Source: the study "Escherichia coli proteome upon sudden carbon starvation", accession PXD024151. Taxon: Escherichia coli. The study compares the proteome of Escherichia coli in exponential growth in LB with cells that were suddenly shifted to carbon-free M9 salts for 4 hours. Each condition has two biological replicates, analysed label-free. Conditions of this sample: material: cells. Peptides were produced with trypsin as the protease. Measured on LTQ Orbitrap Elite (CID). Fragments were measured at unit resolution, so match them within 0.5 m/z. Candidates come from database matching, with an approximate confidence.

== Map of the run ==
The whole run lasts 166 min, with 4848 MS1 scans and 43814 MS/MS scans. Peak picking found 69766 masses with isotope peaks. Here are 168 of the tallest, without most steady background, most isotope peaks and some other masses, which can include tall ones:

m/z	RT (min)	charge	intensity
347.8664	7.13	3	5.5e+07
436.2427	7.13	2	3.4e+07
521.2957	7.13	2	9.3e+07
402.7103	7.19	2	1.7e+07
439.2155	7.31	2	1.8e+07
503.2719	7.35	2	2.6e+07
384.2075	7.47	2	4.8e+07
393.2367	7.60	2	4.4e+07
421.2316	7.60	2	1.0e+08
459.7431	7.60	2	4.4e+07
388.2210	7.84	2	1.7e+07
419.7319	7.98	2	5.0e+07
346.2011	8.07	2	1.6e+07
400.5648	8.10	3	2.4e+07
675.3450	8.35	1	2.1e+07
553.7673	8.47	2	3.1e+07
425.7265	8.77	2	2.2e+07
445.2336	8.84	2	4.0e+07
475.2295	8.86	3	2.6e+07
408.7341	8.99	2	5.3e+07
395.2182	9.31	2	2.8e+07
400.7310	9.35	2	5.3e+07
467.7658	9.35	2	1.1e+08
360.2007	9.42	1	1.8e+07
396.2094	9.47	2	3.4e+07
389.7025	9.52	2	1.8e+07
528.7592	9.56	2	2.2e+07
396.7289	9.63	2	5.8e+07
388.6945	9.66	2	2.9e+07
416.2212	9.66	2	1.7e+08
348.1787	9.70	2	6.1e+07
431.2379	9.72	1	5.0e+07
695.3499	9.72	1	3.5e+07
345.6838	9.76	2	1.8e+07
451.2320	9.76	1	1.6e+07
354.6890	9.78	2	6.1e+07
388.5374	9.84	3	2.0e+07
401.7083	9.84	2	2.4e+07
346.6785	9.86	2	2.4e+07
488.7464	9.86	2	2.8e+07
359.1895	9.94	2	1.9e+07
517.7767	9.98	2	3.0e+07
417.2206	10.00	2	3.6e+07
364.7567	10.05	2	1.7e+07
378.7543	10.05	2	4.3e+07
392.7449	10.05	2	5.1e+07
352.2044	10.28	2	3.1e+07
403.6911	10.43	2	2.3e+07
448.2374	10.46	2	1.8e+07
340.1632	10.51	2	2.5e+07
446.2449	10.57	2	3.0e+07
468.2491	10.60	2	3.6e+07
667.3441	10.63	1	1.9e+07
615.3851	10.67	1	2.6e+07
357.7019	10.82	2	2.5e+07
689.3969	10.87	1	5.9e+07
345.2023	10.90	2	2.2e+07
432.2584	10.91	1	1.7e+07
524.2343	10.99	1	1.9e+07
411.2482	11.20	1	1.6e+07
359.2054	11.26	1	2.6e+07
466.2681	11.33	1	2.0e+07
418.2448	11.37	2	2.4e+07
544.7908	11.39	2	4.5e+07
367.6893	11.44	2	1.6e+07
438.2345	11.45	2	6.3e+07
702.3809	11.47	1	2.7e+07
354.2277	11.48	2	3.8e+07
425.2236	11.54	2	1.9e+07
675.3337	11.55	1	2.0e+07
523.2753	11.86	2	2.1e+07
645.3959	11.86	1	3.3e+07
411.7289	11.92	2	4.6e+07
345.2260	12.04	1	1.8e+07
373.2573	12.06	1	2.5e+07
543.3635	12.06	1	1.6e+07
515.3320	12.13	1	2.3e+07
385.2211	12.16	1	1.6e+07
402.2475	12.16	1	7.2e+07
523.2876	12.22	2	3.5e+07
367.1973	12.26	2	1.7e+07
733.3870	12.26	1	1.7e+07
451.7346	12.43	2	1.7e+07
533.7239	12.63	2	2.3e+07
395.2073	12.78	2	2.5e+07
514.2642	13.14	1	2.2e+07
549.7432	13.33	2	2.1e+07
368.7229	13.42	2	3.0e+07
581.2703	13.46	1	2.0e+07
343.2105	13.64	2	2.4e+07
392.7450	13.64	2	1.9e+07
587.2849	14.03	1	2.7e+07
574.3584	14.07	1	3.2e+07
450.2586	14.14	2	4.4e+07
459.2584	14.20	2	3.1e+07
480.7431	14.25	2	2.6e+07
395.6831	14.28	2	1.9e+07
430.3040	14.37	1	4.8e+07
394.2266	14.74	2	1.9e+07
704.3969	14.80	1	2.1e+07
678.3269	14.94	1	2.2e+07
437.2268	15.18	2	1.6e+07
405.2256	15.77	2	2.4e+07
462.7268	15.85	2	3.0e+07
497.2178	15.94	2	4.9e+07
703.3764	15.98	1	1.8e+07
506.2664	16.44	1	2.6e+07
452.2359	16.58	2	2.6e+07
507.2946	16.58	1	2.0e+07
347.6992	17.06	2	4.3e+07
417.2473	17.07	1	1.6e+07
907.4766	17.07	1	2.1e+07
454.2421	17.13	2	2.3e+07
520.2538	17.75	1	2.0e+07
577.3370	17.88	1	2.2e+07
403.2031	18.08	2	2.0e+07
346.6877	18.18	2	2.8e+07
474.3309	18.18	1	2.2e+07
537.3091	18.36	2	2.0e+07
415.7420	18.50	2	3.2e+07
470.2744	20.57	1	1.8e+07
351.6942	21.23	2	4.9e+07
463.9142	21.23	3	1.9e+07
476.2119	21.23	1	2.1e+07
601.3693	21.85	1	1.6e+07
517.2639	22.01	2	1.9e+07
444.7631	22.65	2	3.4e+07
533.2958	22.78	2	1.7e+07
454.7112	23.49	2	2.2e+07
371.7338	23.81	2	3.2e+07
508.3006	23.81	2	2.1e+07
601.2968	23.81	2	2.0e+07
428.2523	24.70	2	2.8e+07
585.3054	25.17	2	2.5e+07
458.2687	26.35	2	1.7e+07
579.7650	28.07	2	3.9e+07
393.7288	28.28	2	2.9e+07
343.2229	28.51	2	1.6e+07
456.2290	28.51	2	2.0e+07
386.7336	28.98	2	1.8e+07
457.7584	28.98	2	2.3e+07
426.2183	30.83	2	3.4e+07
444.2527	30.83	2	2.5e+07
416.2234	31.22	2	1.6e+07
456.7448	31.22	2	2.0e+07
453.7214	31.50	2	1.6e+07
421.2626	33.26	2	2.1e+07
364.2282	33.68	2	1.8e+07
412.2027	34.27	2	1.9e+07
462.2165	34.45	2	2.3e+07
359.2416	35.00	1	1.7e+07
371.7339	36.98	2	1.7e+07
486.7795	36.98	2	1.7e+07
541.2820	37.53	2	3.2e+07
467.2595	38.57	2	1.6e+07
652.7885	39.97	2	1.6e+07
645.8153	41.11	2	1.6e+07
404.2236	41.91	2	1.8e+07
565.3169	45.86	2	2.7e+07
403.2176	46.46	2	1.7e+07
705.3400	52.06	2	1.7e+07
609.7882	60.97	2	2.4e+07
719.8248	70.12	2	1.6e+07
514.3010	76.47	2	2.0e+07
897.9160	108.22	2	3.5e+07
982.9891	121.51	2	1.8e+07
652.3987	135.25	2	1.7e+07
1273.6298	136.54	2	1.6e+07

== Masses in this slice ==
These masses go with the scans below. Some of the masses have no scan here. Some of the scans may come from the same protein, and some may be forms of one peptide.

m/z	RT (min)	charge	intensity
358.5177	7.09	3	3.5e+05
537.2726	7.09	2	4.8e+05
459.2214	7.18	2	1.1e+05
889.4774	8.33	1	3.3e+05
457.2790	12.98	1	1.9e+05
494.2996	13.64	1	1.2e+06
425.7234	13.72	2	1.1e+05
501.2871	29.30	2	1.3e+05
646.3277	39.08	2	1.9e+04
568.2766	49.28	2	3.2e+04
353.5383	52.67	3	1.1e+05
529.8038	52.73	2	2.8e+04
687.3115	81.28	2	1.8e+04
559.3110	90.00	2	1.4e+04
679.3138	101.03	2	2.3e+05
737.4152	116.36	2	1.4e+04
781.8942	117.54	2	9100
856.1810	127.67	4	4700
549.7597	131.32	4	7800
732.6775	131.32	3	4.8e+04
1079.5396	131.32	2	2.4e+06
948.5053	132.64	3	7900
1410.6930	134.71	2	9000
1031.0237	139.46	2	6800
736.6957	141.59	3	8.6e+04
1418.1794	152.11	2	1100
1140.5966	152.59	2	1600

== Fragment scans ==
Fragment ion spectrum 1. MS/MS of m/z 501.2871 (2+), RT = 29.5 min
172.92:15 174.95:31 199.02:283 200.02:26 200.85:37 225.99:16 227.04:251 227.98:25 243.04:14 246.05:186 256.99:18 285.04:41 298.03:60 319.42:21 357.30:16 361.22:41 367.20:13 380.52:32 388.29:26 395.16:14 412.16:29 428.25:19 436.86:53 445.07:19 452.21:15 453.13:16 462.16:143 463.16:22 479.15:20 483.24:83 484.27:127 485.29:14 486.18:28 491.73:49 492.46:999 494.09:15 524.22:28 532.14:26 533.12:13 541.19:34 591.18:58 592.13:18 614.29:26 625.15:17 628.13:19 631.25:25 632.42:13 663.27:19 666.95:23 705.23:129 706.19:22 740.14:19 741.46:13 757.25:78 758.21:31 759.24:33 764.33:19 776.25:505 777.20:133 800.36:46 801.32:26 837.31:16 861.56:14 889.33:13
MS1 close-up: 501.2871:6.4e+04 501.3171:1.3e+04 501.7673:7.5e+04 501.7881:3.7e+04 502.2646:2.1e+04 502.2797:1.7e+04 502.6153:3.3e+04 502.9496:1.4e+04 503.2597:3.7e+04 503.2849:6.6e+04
Peptide: EIKVNVGDK 50% or ELKVNVGDK 50%
Mass alone cannot separate the I and L versions.
From: Dihydrolipoyllysine-residue acetyltransferase component of pyruvate dehydrogenase complex (aceF, P06959)
Marked peaks (first sequence):
- precursor-H2O²⁺, 492.46
- y8²⁺, 436.86
- y6-NH3, 614.29
- y5, 532.14
- y6, 631.25
- y6 M+1, 632.42

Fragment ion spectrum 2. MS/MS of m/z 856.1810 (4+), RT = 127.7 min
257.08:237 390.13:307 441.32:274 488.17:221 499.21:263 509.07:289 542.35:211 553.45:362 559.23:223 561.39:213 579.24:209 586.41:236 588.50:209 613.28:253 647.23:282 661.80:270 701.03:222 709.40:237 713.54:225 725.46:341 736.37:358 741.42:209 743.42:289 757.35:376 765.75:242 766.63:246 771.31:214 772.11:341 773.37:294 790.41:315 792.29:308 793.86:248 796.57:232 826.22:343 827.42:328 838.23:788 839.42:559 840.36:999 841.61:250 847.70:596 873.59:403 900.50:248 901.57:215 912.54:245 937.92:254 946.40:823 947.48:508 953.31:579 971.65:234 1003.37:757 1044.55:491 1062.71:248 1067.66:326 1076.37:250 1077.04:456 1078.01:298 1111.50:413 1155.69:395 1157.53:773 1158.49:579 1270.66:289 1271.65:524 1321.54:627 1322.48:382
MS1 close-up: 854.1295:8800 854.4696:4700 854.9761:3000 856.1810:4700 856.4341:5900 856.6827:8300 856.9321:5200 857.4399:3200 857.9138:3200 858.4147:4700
Peptide: VSVGDKTQTGALIM[+15.9949]IFDSADGAADAAPAQAEEKK 90%
From: Dihydrolipoyllysine-residue acetyltransferase component of pyruvate dehydrogenase complex (aceF, P06959)
Marked peaks:
- y19²⁺ or y28³⁺, 946.40
- y11 or b12, 1157.53
- y20²⁺, 1003.37
- b11, 1044.55
- y15²⁺, 736.37
- y16²⁺, 772.11
- b13, 1270.66
- y21²⁺, 1076.37
- y8, 900.50
- y27³⁺, 912.54
- b15²⁺, 765.75
- y2-H2O, 257.08
- b14²⁺, 709.40
- b6, 586.41
- y9, 971.65
- b12²⁺ or y11²⁺, 579.24

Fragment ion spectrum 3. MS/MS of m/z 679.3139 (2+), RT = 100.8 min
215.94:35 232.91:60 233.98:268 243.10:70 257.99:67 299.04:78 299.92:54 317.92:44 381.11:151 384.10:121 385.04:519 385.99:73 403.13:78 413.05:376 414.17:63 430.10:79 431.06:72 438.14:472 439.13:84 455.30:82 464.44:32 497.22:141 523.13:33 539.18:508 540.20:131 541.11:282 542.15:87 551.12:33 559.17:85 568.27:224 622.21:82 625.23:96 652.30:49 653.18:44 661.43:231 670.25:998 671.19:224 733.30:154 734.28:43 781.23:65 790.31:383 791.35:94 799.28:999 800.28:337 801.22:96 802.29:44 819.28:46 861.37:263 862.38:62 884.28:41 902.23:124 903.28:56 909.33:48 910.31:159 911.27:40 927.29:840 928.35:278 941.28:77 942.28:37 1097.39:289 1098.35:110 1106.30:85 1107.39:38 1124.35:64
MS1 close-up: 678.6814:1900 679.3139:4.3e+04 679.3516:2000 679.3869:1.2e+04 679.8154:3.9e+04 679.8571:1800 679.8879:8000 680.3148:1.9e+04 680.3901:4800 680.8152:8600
Peptide: EMGLQEMTGFSK 99%
From: Uncharacterized protein YibL (yibL, P0ADL0)
Marked peaks:
- y7, 799.28
- y8, 927.29
- y5, 539.18
- y4, 438.14
- b4-H2O, 413.05
- y7 M+1, 800.28
- y10, 1097.39
- b5-H2O, 541.11
- y8 M+1, 928.35
- y2, 233.98
- y8-NH3, 910.31
- y3, 381.11
- y5 M+1, 540.20
- b8-H2O, 902.23
- y10 M+1, 1098.35
- b5, 559.17
- b10-H2O, 1106.30
- y4 M+1, 439.13
- y8-H2O²⁺, 455.30
- a4, 403.13
- b4, 431.06
- b2-H2O, 243.10
- y7-H2O, 781.23
- b10, 1124.35
- b4-H2O M+1, 414.17
- a2, 232.91
- y6-H2O, 652.30
- y8-H2O, 909.33
- b7, 819.28
- b3, 317.92
- y8-NH3 M+1, 911.27

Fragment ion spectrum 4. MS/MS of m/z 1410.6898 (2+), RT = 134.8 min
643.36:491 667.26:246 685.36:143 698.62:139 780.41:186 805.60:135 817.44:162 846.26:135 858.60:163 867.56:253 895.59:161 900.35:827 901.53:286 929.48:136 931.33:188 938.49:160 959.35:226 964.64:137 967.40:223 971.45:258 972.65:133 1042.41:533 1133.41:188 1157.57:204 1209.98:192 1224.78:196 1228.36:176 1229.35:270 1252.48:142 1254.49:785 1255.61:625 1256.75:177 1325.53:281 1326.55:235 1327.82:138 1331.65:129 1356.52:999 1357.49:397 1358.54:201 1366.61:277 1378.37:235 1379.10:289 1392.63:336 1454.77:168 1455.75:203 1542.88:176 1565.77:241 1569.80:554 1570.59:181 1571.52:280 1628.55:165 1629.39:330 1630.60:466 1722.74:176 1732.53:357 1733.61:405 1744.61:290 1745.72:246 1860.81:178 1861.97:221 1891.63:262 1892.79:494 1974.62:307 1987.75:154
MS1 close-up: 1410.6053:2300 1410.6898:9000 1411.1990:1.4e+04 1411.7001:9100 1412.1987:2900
Peptide: TQTGALIMIFDSADGAADAAPAQAEEKK 90%
From: Dihydrolipoyllysine-residue acetyltransferase component of pyruvate dehydrogenase complex (aceF, P06959)
Marked peaks:
- y14, 1356.52
- y8, 900.35
- y10, 1042.41
- y14 M+1, 1357.49
- y18, 1744.61
- y8 M+1, 901.53
- y19, 1891.63
- y9, 971.45
- b7-H2O, 667.26
- y18 M+1, 1745.72
- y11, 1157.57
- y12, 1228.36
- y20-NH3, 1987.75
- b7, 685.36
- b9, 929.48
- y9 M+1, 972.65
- b13-H2O, 1331.65

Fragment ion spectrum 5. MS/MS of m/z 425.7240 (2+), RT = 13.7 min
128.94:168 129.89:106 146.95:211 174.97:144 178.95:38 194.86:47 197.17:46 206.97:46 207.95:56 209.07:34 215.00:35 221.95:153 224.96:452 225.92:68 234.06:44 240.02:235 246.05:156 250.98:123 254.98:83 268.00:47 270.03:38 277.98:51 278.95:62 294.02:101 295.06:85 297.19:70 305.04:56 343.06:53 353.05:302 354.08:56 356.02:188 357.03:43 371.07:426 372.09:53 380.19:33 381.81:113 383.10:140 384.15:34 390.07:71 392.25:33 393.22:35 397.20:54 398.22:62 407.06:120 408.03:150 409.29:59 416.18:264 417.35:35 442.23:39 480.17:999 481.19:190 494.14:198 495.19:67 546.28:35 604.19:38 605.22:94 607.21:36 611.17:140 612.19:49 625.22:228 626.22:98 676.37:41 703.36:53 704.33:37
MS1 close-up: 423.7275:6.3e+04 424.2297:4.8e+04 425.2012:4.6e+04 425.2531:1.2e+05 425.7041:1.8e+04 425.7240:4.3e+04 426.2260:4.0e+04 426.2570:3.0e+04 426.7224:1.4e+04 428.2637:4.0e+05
Peptide: [-17.0265]-QKMPHAR 99%
From: Guanylate kinase (gmk, P60546)
Marked peaks:
- y4, 480.17
- b3, 371.07
- b3-H2O, 353.05
- b2, 240.02
- y4 M+1, 481.19
- y2, 246.05
- b2-H2O, 221.95
- y1, 174.97
- y3, 383.10
- y5, 611.17
- b5, 605.22
- b3 M+1, 372.09
- a3, 343.06
- y5 M+1, 612.19
- b6, 676.37
- y3 M+1, 384.15

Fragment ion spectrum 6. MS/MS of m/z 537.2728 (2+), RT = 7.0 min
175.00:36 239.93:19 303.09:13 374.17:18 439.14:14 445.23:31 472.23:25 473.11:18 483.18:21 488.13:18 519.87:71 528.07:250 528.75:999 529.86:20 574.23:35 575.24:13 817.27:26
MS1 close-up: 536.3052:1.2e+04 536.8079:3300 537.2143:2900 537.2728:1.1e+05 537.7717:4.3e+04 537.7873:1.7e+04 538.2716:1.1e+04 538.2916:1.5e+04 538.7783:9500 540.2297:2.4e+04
Peptide: QQNEEAAKR 99%
From: Dihydrolipoyllysine-residue acetyltransferase component of pyruvate dehydrogenase complex (aceF, P06959)
Marked peaks:
- precursor-H2O²⁺, 528.07
- y1, 175.00
- y5, 574.23
- y4, 445.23
- y7, 817.27
- a4, 472.23
- b4-NH3, 483.18
- y3, 374.17
- y5 M+1, 575.24
- y2, 303.09

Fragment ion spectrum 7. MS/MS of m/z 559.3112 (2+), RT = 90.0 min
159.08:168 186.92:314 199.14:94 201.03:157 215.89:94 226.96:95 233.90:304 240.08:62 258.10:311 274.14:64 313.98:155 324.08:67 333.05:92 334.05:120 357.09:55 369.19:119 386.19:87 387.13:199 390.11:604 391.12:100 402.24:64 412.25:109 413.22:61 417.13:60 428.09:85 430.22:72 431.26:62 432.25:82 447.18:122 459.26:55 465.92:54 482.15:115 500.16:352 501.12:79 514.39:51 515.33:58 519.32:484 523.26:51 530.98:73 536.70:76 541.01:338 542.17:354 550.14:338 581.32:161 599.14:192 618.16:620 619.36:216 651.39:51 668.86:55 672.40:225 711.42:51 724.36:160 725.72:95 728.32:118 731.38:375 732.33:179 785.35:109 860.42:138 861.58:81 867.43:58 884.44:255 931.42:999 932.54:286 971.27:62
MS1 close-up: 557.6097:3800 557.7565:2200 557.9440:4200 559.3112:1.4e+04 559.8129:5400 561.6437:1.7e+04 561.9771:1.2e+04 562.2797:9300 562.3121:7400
Peptide: SVAELVEGVSK 99%
From: Guanosine-3',5'-bis(diphosphate) 3'-pyrophosphohydrolase (spoT, P0AG25)
Marked peaks:
- y9, 931.42
- y6, 618.16
- y4, 390.11
- y5, 519.32
- y7, 731.38
- b5, 500.16
- precursor-H2O²⁺, 550.14
- b2, 186.92
- b3, 258.10
- y2, 233.90
- y9 M+1, 932.54
- b9, 884.44
- b4, 387.13
- b6, 599.14
- y7 M+1, 732.33
- a2, 159.08
- b6-H2O, 581.32
- y8, 860.42
- b4-H2O, 369.19
- b7, 728.32
- b5-H2O, 482.15
- b8, 785.35
- y4 M+1, 391.12
- y3, 333.05
- y8 M+1, 861.58
- b3-H2O, 240.08
- y7-H2O²⁺, 357.09

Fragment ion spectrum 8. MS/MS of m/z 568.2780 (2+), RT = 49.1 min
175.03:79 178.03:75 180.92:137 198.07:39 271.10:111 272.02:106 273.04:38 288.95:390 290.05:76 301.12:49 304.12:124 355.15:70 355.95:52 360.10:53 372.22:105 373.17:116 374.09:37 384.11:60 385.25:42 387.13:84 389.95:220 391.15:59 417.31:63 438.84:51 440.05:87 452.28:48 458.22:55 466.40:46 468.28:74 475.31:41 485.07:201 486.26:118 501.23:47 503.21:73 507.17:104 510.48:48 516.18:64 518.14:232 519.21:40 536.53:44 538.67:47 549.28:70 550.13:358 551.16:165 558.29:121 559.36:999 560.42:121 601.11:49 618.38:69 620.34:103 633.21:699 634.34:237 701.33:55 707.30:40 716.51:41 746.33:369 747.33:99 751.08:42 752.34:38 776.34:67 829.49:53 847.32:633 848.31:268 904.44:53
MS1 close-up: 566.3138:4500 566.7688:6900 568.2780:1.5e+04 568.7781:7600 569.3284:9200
Peptide: C[+57.0215]QTIDTLER 99%
From: Hemolysin expression-modulating protein Hha (hha, P0ACE5)
Marked peaks:
- precursor-H2O²⁺, 559.36
- y5, 633.21
- y7, 847.32
- b2, 288.95
- y6, 746.33
- y7 M+1, 848.31
- y5 M+1, 634.34
- y4, 518.14
- b3, 389.95
- b4-H2O, 485.07
- y2, 304.12
- b2-H2O, 271.10
- y6 M+1, 747.33
- y1, 175.03
- b4, 503.21
- b5-NH3, 601.11
- y4-NH3, 501.23
- y4 M+1, 519.21

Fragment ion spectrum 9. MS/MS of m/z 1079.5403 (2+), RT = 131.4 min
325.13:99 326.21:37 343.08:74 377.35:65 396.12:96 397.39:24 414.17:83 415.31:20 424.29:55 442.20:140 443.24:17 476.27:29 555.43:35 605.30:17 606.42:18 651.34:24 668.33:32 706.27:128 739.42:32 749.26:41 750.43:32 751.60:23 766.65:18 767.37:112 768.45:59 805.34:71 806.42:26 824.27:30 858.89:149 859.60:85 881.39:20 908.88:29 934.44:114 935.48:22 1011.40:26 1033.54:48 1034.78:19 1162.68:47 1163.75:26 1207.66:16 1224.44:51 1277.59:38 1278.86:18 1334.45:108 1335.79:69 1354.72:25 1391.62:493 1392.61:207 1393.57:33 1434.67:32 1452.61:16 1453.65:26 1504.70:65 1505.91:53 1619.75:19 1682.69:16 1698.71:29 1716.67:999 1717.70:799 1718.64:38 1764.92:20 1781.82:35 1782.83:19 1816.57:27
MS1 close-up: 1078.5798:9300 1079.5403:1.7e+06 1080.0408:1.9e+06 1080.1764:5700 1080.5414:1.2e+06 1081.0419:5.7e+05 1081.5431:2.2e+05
Peptide: EVNVPDIGGDEVEVTEVMVK 99%
From: Dihydrolipoyllysine-residue acetyltransferase component of pyruvate dehydrogenase complex (aceF, P06959)
Marked peaks:
- y16, 1716.67
- y16 M+1, 1717.70
- y13, 1391.62
- y13 M+1, 1392.61
- y16²⁺, 858.89
- b4, 442.20
- y6, 706.27
- y8, 934.44
- b7, 767.37
- y12, 1334.45
- b3-H2O, 325.13
- a4, 414.17
- b3, 343.08
- y7, 805.34
- y3, 377.35
- y14, 1504.70
- b7 M+1, 768.45
- b4-H2O, 424.29
- b12, 1224.44
- y9, 1033.54
- y10, 1162.68
- b7-H2O, 749.26
- y11, 1277.59
- b17, 1781.82
- b14-H2O, 1434.67
- a7, 739.42
- b8, 824.27
- y4, 476.27
- y16-H2O, 1698.71
- y10 M+1, 1163.75
- y8 M+1, 935.48
- b9, 881.39
- b17 M+1, 1782.83
- y15, 1619.75
- b4 M+1, 443.24
- y5, 605.30
- b14, 1452.61
- b16, 1682.69

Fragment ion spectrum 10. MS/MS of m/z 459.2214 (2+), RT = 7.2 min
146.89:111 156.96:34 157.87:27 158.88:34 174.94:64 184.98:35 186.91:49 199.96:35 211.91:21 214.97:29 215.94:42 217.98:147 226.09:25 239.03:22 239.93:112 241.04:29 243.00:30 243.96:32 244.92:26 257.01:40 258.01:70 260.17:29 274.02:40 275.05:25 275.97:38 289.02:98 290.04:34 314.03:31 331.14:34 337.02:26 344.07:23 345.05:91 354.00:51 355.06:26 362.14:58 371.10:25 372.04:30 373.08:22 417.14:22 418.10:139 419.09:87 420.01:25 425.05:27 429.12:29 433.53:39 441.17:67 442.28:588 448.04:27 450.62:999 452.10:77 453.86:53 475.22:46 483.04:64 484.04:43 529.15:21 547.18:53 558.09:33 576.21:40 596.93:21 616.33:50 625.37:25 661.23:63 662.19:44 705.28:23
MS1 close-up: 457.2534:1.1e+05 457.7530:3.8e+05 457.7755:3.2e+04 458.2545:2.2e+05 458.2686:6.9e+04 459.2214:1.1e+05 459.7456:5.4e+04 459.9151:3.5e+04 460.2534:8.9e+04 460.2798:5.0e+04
Against scan 6, the neutral mass is about 156.10 Da lighter. Shifted by that mass: scan 6's y2 to 146.89 (y1 here), y3 to 217.98 (y2 here), y4 to 289.02 (y3 here), y5 to 418.10 (y4 here), y7 to 661.23 (y6 here).
Peptide: QQNEEAAK 99%
From: Dihydrolipoyllysine-residue acetyltransferase component of pyruvate dehydrogenase complex (aceF, P06959)
Marked peaks:
- y2, 217.98
- y4, 418.10
- b2-NH3, 239.93
- y1, 146.89
- y3, 289.02
- b4-NH3, 483.04
- y6, 661.23
- y5, 547.18
- b3-NH3, 354.00
- b2, 257.01
- y2-H2O, 199.96
- b3, 371.10
- b2-H2O, 239.03
- y5-H2O, 529.15

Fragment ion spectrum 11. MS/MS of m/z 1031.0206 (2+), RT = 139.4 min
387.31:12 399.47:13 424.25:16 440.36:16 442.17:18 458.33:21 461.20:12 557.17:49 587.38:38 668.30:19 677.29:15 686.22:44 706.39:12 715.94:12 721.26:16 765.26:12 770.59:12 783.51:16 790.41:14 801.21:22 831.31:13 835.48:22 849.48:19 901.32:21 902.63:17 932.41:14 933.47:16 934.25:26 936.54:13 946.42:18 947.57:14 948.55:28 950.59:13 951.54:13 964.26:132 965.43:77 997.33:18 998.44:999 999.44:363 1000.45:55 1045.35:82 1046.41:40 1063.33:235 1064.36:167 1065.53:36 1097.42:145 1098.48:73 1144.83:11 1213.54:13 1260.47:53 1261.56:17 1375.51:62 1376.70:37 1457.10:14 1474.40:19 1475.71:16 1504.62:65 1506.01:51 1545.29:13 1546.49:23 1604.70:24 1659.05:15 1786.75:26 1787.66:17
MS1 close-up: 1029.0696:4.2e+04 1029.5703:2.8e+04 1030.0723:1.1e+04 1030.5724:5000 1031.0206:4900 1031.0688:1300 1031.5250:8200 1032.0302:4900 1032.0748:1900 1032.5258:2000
Peptide: DSALAVEDYVPWQALQGAK 99%
From: Uncharacterized HTH-type transcriptional regulator YfeR (yfeR, P0ACR7)
Marked peaks:
- y9, 998.44
- y9 M+1, 999.44
- b10, 1063.33
- b10 M+1, 1064.36
- y10, 1097.42
- b9, 964.26
- b10-H2O, 1045.35
- b9 M+1, 965.43
- y10 M+1, 1098.48
- y13, 1504.62
- y12, 1375.51
- y11, 1260.47
- b6, 557.17
- b7, 686.22
- b10-H2O M+1, 1046.41
- y6, 587.38
- y12 M+1, 1376.70
- b16, 1786.75
- b8, 801.21
- y8, 901.32
- y11 M+1, 1261.56
- b16 M+1, 1787.66

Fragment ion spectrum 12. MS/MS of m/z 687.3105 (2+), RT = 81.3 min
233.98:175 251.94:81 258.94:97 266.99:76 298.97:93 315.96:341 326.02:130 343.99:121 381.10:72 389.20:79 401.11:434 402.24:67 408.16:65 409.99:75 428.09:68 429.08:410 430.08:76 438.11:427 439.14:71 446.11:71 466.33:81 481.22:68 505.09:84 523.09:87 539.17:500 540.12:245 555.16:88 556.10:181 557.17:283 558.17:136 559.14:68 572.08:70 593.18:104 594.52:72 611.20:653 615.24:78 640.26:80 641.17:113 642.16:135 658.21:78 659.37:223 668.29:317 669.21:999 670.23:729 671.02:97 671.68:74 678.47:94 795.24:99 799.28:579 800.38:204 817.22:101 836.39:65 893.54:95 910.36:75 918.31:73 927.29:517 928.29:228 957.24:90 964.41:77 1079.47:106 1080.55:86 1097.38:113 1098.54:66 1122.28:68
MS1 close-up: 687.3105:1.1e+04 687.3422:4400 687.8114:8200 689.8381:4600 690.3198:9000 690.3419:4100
Against scan 3, the neutral mass is about 15.99 Da heavier. Shared peaks include scan 3's y2, y3, y4, y5, y7, y8 and y10.
Peptide: EM[+15.9949]GLQEMTGFSK 99%
From: Uncharacterized protein YibL (yibL, P0ADL0)
Marked peaks:
- y6, 670.23
- y7, 799.28
- y8, 927.29
- y5, 539.17
- y4, 438.11
- b4-H2O, 429.08
- b3-H2O, 315.96
- b5-H2O, 557.17
- y8 M+1, 928.29
- y7 M+1, 800.38
- y2, 233.98
- y10, 1097.38
- y10-H2O, 1079.47
- b7-H2O, 817.22
- b2-H2O, 258.94
- precursor-H2O²⁺, 678.47
- y10-H2O M+1, 1080.55
- y8-NH3, 910.36
- b8-H2O, 918.31
- y3, 381.10
- y4 M+1, 439.14
- b10-H2O, 1122.28
- y10 M+1, 1098.54

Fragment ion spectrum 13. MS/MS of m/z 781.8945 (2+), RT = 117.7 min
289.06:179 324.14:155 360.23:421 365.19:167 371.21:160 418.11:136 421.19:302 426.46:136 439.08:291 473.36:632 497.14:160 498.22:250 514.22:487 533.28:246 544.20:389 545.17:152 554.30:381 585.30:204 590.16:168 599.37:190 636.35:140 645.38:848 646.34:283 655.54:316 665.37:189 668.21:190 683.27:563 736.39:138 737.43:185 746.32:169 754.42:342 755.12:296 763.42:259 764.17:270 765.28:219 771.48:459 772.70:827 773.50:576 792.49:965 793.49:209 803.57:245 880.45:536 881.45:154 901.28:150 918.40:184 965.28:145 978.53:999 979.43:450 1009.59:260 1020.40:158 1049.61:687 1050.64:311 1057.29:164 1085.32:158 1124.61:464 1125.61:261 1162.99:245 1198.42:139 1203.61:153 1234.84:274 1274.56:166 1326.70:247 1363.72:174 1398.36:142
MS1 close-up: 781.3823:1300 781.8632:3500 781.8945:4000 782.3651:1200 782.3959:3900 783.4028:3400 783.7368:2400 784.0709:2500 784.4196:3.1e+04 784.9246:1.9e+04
Peptide: AQENAAWFTALANR 99%
From: DNA polymerase III subunit delta (holA, P28630)
Marked peaks:
- y8, 978.53
- y7, 792.49
- y6, 645.38
- precursor-H2O²⁺, 772.70
- y9, 1049.61
- y4, 473.36
- b5, 514.22
- b7, 771.48
- y8 M+1, 979.43
- y3, 360.23
- y5, 544.20
- y9 M+1, 1050.64
- y6 M+1, 646.34
- y7 M+1, 793.49
- b6, 585.30
- b8, 918.40
- y2, 289.06
- y12, 1363.72
- y13²⁺, 746.32
- b12, 1274.56
- b11, 1203.61
- y5 M+1, 545.17

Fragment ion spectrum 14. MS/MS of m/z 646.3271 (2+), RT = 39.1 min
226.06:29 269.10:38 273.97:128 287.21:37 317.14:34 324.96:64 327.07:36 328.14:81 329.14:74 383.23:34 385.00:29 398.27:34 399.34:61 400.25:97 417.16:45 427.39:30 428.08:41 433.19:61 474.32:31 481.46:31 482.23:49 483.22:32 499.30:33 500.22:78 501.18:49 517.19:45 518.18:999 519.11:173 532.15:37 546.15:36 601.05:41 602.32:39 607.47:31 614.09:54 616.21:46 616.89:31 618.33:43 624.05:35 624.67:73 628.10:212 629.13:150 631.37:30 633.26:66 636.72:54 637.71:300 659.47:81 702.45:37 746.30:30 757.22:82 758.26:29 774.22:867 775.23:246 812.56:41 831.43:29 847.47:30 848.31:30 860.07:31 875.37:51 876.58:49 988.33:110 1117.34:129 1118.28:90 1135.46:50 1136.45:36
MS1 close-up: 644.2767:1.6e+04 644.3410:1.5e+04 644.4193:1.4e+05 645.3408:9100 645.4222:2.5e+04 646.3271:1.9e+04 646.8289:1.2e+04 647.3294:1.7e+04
Compared with scan 8, the neutral mass is about 156.10 Da heavier. The peaks in common include scan 8's y4 and y5. Shifted by that mass: that scan's b3 to 546.15 (b4 here), b4 to 659.47 (b5 here).
Peptide: RC[+57.0215]QTIDTLER 99%
From: Hemolysin expression-modulating protein Hha (hha, P0ACE5)
Marked peaks:
- y4, 518.18
- b6, 774.22
- precursor-H2O²⁺, 637.71
- b6 M+1, 775.23
- y4 M+1, 519.11
- b9, 1117.34
- b8, 988.33
- y3-NH3, 400.25
- b9 M+1, 1118.28
- b6-NH3, 757.22
- b5, 659.47
- y4-H2O, 500.22
- y5, 633.26
- b7, 875.37
- y9, 1135.46
- y5-NH3, 616.21
- b3-NH3, 428.08
- y9 M+1, 1136.45
- b4, 546.15
- b6-NH3 M+1, 758.26

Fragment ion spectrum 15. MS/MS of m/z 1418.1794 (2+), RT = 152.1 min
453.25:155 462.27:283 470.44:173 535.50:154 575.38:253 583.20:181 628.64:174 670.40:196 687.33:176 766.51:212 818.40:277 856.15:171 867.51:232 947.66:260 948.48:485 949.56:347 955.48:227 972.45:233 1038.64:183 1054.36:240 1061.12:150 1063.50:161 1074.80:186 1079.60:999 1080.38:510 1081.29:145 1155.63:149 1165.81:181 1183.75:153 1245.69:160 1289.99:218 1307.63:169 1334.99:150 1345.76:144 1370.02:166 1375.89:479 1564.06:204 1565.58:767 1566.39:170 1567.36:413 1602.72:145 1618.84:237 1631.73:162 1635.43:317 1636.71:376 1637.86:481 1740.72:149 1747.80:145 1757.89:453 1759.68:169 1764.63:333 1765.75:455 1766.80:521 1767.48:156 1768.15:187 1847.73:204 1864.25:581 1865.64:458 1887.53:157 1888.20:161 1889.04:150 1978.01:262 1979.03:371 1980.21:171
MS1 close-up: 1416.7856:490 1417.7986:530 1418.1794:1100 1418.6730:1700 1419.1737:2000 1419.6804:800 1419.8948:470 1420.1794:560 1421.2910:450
Peptide: VNVGDTLC[+57.0215]IVEAMK[+226.0776]MMNQIEADK 35% or another sequence or form 65%
From: Biotin carboxyl carrier protein of acetyl-CoA carboxylase (accB, P0ABE0), if the peptide is right
Marked peaks:
- y9, 1079.60
- y8, 948.48
- y8 M+1, 949.56
- y13, 1764.63
- y12, 1635.43
- y4, 462.27
- y12²⁺, 818.40
- y5, 575.38
- b10-NH3, 1054.36
- y12-NH3, 1618.84
- b9, 972.45
- b9-NH3, 955.48
- y13-NH3, 1747.80

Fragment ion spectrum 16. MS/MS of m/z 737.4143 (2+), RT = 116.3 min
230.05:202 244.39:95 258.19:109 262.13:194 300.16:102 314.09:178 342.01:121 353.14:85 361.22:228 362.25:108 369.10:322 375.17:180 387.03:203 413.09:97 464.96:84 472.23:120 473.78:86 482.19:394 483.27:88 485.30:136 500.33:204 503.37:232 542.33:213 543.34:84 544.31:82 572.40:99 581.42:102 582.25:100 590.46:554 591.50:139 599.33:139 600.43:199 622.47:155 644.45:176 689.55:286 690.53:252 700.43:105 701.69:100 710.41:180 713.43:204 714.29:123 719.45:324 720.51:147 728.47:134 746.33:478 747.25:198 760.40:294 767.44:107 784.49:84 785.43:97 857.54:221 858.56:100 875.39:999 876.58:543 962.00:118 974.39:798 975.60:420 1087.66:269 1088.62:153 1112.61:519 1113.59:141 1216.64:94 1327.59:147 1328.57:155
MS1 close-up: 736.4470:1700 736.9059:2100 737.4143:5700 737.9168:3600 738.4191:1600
Compared with scan 7, the neutral mass is about 356.21 Da heavier. The peaks in common include scan 7's b3, b4, b5, b6 and b8. Moved by the same mass: that scan's y2 to 590.46 (y5 here), y3 to 689.55 (y6 here), y4 to 746.33 (y7 here), y5 to 875.39 (y8 here), y6 to 974.39 (y9 here).
Peptide: SVAELVEGVSKLDK 99%
From: Guanosine-3',5'-bis(diphosphate) 3'-pyrophosphohydrolase (spoT, P0AG25)
Marked peaks:
- y8, 875.39
- y9, 974.39
- y5, 590.46
- y8 M+1, 876.58
- y7, 746.33
- b5-H2O, 482.19
- b4-H2O, 369.10
- y6, 689.55
- y10, 1087.66
- y4, 503.37
- y8-H2O, 857.54
- b5, 500.33
- b4, 387.03
- a3, 230.05
- y7 M+1, 747.25
- y2, 262.13
- b7-H2O, 710.41
- y3, 375.17
- y12²⁺, 644.45
- y10 M+1, 1088.62
- b13, 1327.59
- y5 M+1, 591.50
- b6, 599.33
- y4-H2O, 485.30
- a5, 472.23
- b3, 258.19
- b8-H2O, 767.44
- b6-H2O, 581.42
- y8-H2O M+1, 858.56
- y5-H2O, 572.40
- b8, 785.43
- y11, 1216.64
- b5-H2O M+1, 483.27

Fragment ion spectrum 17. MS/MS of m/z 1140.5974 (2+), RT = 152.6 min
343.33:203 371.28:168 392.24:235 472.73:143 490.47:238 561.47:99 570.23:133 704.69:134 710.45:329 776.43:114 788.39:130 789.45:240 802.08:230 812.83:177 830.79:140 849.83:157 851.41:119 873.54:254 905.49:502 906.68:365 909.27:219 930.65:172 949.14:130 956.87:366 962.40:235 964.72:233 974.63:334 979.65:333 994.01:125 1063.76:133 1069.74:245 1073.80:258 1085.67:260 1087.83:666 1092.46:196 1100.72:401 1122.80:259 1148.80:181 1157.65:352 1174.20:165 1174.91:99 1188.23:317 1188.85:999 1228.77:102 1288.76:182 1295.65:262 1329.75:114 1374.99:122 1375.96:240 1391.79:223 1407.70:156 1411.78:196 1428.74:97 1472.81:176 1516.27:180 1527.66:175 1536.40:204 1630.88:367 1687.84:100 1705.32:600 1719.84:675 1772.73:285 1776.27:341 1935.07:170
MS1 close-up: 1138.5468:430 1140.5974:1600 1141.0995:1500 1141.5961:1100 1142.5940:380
Peptide: VYELAGDSAWTLTQLAAELTK 99%
From: Quinone oxidoreductase 2 (qorB, P39315)
Marked peaks:
- y11, 1188.85
- b16, 1719.84
- y10, 1087.83
- y16, 1705.32
- b15-H2O, 1630.88
- y17, 1776.27
- y9, 974.63
- y8, 873.54
- y10-H2O, 1069.74
- y4, 490.47
- b3, 392.24
- y3-H2O, 343.33
- b10, 1092.46
- b12-H2O, 1288.76
- b13, 1407.70
- y12, 1374.99
- y5, 561.47

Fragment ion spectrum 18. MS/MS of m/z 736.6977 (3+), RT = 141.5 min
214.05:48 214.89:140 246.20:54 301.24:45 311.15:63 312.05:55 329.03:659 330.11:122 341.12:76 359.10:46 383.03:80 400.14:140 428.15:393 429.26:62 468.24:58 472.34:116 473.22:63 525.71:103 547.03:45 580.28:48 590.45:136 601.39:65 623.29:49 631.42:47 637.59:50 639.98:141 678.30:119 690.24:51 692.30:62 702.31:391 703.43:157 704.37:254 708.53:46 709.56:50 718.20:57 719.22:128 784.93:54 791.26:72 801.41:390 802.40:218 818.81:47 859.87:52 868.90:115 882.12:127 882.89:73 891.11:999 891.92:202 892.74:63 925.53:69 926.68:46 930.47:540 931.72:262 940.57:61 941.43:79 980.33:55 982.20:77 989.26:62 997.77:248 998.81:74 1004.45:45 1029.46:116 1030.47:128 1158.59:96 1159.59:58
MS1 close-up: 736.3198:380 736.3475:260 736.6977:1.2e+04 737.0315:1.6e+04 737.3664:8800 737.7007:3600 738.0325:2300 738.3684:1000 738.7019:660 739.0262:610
Peptide: DVNVPDIGSDEVEVTEILVK, carrying a potassium ion in place of a proton (+37.956 Da) at an undetermined site 90%
From: Dihydrolipoyllysine-residue acetyltransferase component of pyruvate dehydrogenase complex (aceF, P06959)
Marked peaks:
- y16²⁺, 891.11
- b3, 329.03
- y8, 930.47
- b4, 428.15
- y6, 702.31
- y7, 801.41
- b13²⁺, 704.37
- y18²⁺, 997.77
- y7 M+1, 802.40
- y6 M+1, 703.43
- b12²⁺, 639.98
- a4, 400.14
- b2, 214.89
- b11²⁺, 590.45
- y16-H2O²⁺, 882.12
- b6, 678.30
- y9, 1029.46
- y4, 472.34
- b16²⁺, 868.90
- b10²⁺, 525.71
- y10, 1158.59
- b7, 791.26
- b17²⁺, 925.53
- y5, 601.39
- b3-H2O, 311.15
- b4 M+1, 429.26
- y17²⁺, 940.57
- y10 M+1, 1159.59
- y2, 246.20
- y13²⁺, 709.56
- y3, 359.10

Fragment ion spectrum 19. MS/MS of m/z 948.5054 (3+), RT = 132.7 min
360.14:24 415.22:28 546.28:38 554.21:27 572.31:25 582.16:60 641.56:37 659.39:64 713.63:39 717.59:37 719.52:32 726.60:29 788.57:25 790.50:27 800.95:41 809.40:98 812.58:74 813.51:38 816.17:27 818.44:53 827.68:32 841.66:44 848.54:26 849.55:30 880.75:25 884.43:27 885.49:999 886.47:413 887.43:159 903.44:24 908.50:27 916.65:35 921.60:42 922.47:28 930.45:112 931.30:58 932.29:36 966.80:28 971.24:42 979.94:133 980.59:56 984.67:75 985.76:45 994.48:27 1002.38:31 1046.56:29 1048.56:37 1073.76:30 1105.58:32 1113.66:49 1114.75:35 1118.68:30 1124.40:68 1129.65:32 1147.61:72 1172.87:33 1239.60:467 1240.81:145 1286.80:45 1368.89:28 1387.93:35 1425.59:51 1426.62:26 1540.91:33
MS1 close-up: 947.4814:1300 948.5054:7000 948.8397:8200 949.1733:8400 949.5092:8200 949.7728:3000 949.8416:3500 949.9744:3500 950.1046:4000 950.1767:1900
Peptide: VAAEQSLITVEGDKASMEVPAPFAGVVK 90%
From: Dihydrolipoyllysine-residue acetyltransferase component of pyruvate dehydrogenase complex (aceF, P06959)
Marked peaks:
- y9, 885.49
- y9 M+1, 886.47
- b19²⁺, 979.94
- b18²⁺, 930.45
- y10, 984.67
- b8, 812.58
- y11, 1113.66
- y10 M+1, 985.76
- b8 M+1, 813.51
- y7, 717.59
- y18²⁺, 916.65
- y11 M+1, 1114.75
- y22²⁺, 1129.65
- y8, 788.57

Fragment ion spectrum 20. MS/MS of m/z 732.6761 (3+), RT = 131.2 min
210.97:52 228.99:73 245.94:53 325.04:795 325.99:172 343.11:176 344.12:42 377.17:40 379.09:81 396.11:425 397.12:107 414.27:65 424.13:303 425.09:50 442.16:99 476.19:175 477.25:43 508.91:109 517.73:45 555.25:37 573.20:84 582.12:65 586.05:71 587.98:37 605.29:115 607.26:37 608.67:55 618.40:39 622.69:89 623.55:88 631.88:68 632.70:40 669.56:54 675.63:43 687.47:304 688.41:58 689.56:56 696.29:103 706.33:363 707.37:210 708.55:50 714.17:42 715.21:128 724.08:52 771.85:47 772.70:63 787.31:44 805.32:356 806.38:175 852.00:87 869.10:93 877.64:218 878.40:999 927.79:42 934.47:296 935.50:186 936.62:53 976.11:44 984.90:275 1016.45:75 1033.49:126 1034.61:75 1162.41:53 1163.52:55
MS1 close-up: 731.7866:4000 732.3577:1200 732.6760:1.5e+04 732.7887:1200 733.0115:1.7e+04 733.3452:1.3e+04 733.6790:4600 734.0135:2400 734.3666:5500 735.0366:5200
Compared with scan 9, this peptide measures about 37.94 Da heavier. Recurring here: scan 9's b4, y3, y4, y5, y6, y8, y9 and y10. Shifted by that mass, divided by the ion's charge: scan 9's y16²⁺ to 877.64.
Peptide: EVNVPDIGGDEVEVTEVMVK, carrying a calcium ion in place of two protons (+37.947 Da) at an undetermined site 90%
From: Dihydrolipoyllysine-residue acetyltransferase component of pyruvate dehydrogenase complex (aceF, P06959)
Marked peaks:
- b3-H2O, 325.04
- y6, 706.33
- b7 or y7, 805.32
- b13-H2O²⁺ or y13-H2O²⁺, 687.47
- b4-H2O, 424.13
- y8, 934.47
- y18²⁺, 984.90
- y16²⁺, 877.64
- y6 M+1, 707.37
- y8 M+1, 935.50
- b3, 343.11
- y4, 476.19
- y9, 1033.49
- y5, 605.29
- y13²⁺ or b13²⁺, 696.29
- b4, 442.16
- b12-H2O²⁺, 622.69
- b16-H2O²⁺, 852.00
- y9 M+1, 1034.61
- b2, 228.99
- b12²⁺, 631.88
- b11, 1163.52
- y10, 1162.41
- b2-H2O, 210.97
- y4 M+1, 477.25
- y3, 377.17

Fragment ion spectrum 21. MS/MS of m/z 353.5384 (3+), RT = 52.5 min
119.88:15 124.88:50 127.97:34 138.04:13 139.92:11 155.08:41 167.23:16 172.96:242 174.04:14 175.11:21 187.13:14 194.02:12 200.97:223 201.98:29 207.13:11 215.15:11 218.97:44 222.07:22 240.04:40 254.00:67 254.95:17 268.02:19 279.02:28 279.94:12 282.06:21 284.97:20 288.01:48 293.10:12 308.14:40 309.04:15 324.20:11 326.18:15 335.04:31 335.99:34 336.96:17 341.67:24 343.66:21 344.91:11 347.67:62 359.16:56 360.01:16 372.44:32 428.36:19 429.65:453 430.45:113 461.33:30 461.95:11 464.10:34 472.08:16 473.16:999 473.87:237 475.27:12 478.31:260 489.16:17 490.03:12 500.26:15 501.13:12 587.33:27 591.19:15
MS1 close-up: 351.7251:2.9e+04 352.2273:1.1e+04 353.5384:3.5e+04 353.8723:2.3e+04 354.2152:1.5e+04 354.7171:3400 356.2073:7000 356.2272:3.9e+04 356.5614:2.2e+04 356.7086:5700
Peptide: LSDRLDAIR 99%
From: Uncharacterized protein YibL (yibL, P0ADL0)
Marked peaks:
- y8²⁺, 473.16
- y7²⁺, 429.65
- a2, 172.96
- b2, 200.97
- y3, 359.16
- y5, 587.33
- y1, 175.11
- y3 M+1, 360.01

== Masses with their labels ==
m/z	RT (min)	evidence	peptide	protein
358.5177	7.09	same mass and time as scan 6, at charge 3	QQNEEAAKR	aceF
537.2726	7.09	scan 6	QQNEEAAKR	aceF
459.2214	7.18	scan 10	QQNEEAAK	aceF
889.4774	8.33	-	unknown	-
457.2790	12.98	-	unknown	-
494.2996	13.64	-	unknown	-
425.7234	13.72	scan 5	[-17.0265]-QKMPHAR	gmk
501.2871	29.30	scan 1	EIKVNVGDK (I or L uncertain)	aceF
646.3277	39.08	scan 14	RC[+57.0215]QTIDTLER	hha
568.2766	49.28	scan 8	C[+57.0215]QTIDTLER	hha
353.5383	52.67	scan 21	LSDRLDAIR	yibL
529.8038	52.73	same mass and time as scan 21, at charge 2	LSDRLDAIR	yibL
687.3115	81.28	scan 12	EM[+15.9949]GLQEMTGFSK	yibL
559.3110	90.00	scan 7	SVAELVEGVSK	spoT
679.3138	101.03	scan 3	EMGLQEMTGFSK	yibL
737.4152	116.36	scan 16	SVAELVEGVSKLDK	spoT
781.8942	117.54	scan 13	AQENAAWFTALANR	holA
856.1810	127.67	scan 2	VSVGDKTQTGALIM[+15.9949]IFDSADGAADAAPAQAEEKK	aceF
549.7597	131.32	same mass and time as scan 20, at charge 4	EVNVPDIGGDEVEVTEVMVK with a calcium ion in place of two protons (+37.947 Da) (unlocalised)	aceF
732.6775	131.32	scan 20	EVNVPDIGGDEVEVTEVMVK with a calcium ion in place of two protons (+37.947 Da); the site is not settled	aceF
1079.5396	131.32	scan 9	EVNVPDIGGDEVEVTEVMVK	aceF
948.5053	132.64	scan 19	VAAEQSLITVEGDKASMEVPAPFAGVVK	aceF
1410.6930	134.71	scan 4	TQTGALIMIFDSADGAADAAPAQAEEKK	aceF
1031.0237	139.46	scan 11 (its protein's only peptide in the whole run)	DSALAVEDYVPWQALQGAK	yfeR (rests on one peptide)
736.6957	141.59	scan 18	DVNVPDIGSDEVEVTEILVK with a potassium ion in place of a proton (+37.956 Da) (unlocalised)	aceF
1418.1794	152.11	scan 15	VNVGDTLC[+57.0215]IVEAMK[+226.0776]MMNQIEADK (only a guess)	accB, if the peptide is right
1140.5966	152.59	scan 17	VYELAGDSAWTLTQLAAELTK	qorB

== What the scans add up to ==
- Scans 1, 2, 4, 6, 9, 10, 18, 19 and 20: 8 peptides of Dihydrolipoyllysine-residue acetyltransferase component of pyruvate dehydrogenase complex (aceF, P06959). These scans cover residues 59-92, 107-126, 159-167, 208-227, 232-259 and 443-451 of its 630 residues.
- Scans 3, 12 and 21: 2 peptides of Uncharacterized protein YibL (yibL, P0ADL0). These scans cover residues 12-20 and 106-117 of its 120 residues.
- Scans 7 and 16: 2 peptides of Guanosine-3',5'-bis(diphosphate) 3'-pyrophosphohydrolase (spoT, P0AG25). These scans cover residues 92-105 of its 702 residues.
- Scans 8 and 14: 2 peptides of Hemolysin expression-modulating protein Hha (hha, P0ACE5). These scans cover residues 17-26 of its 72 residues.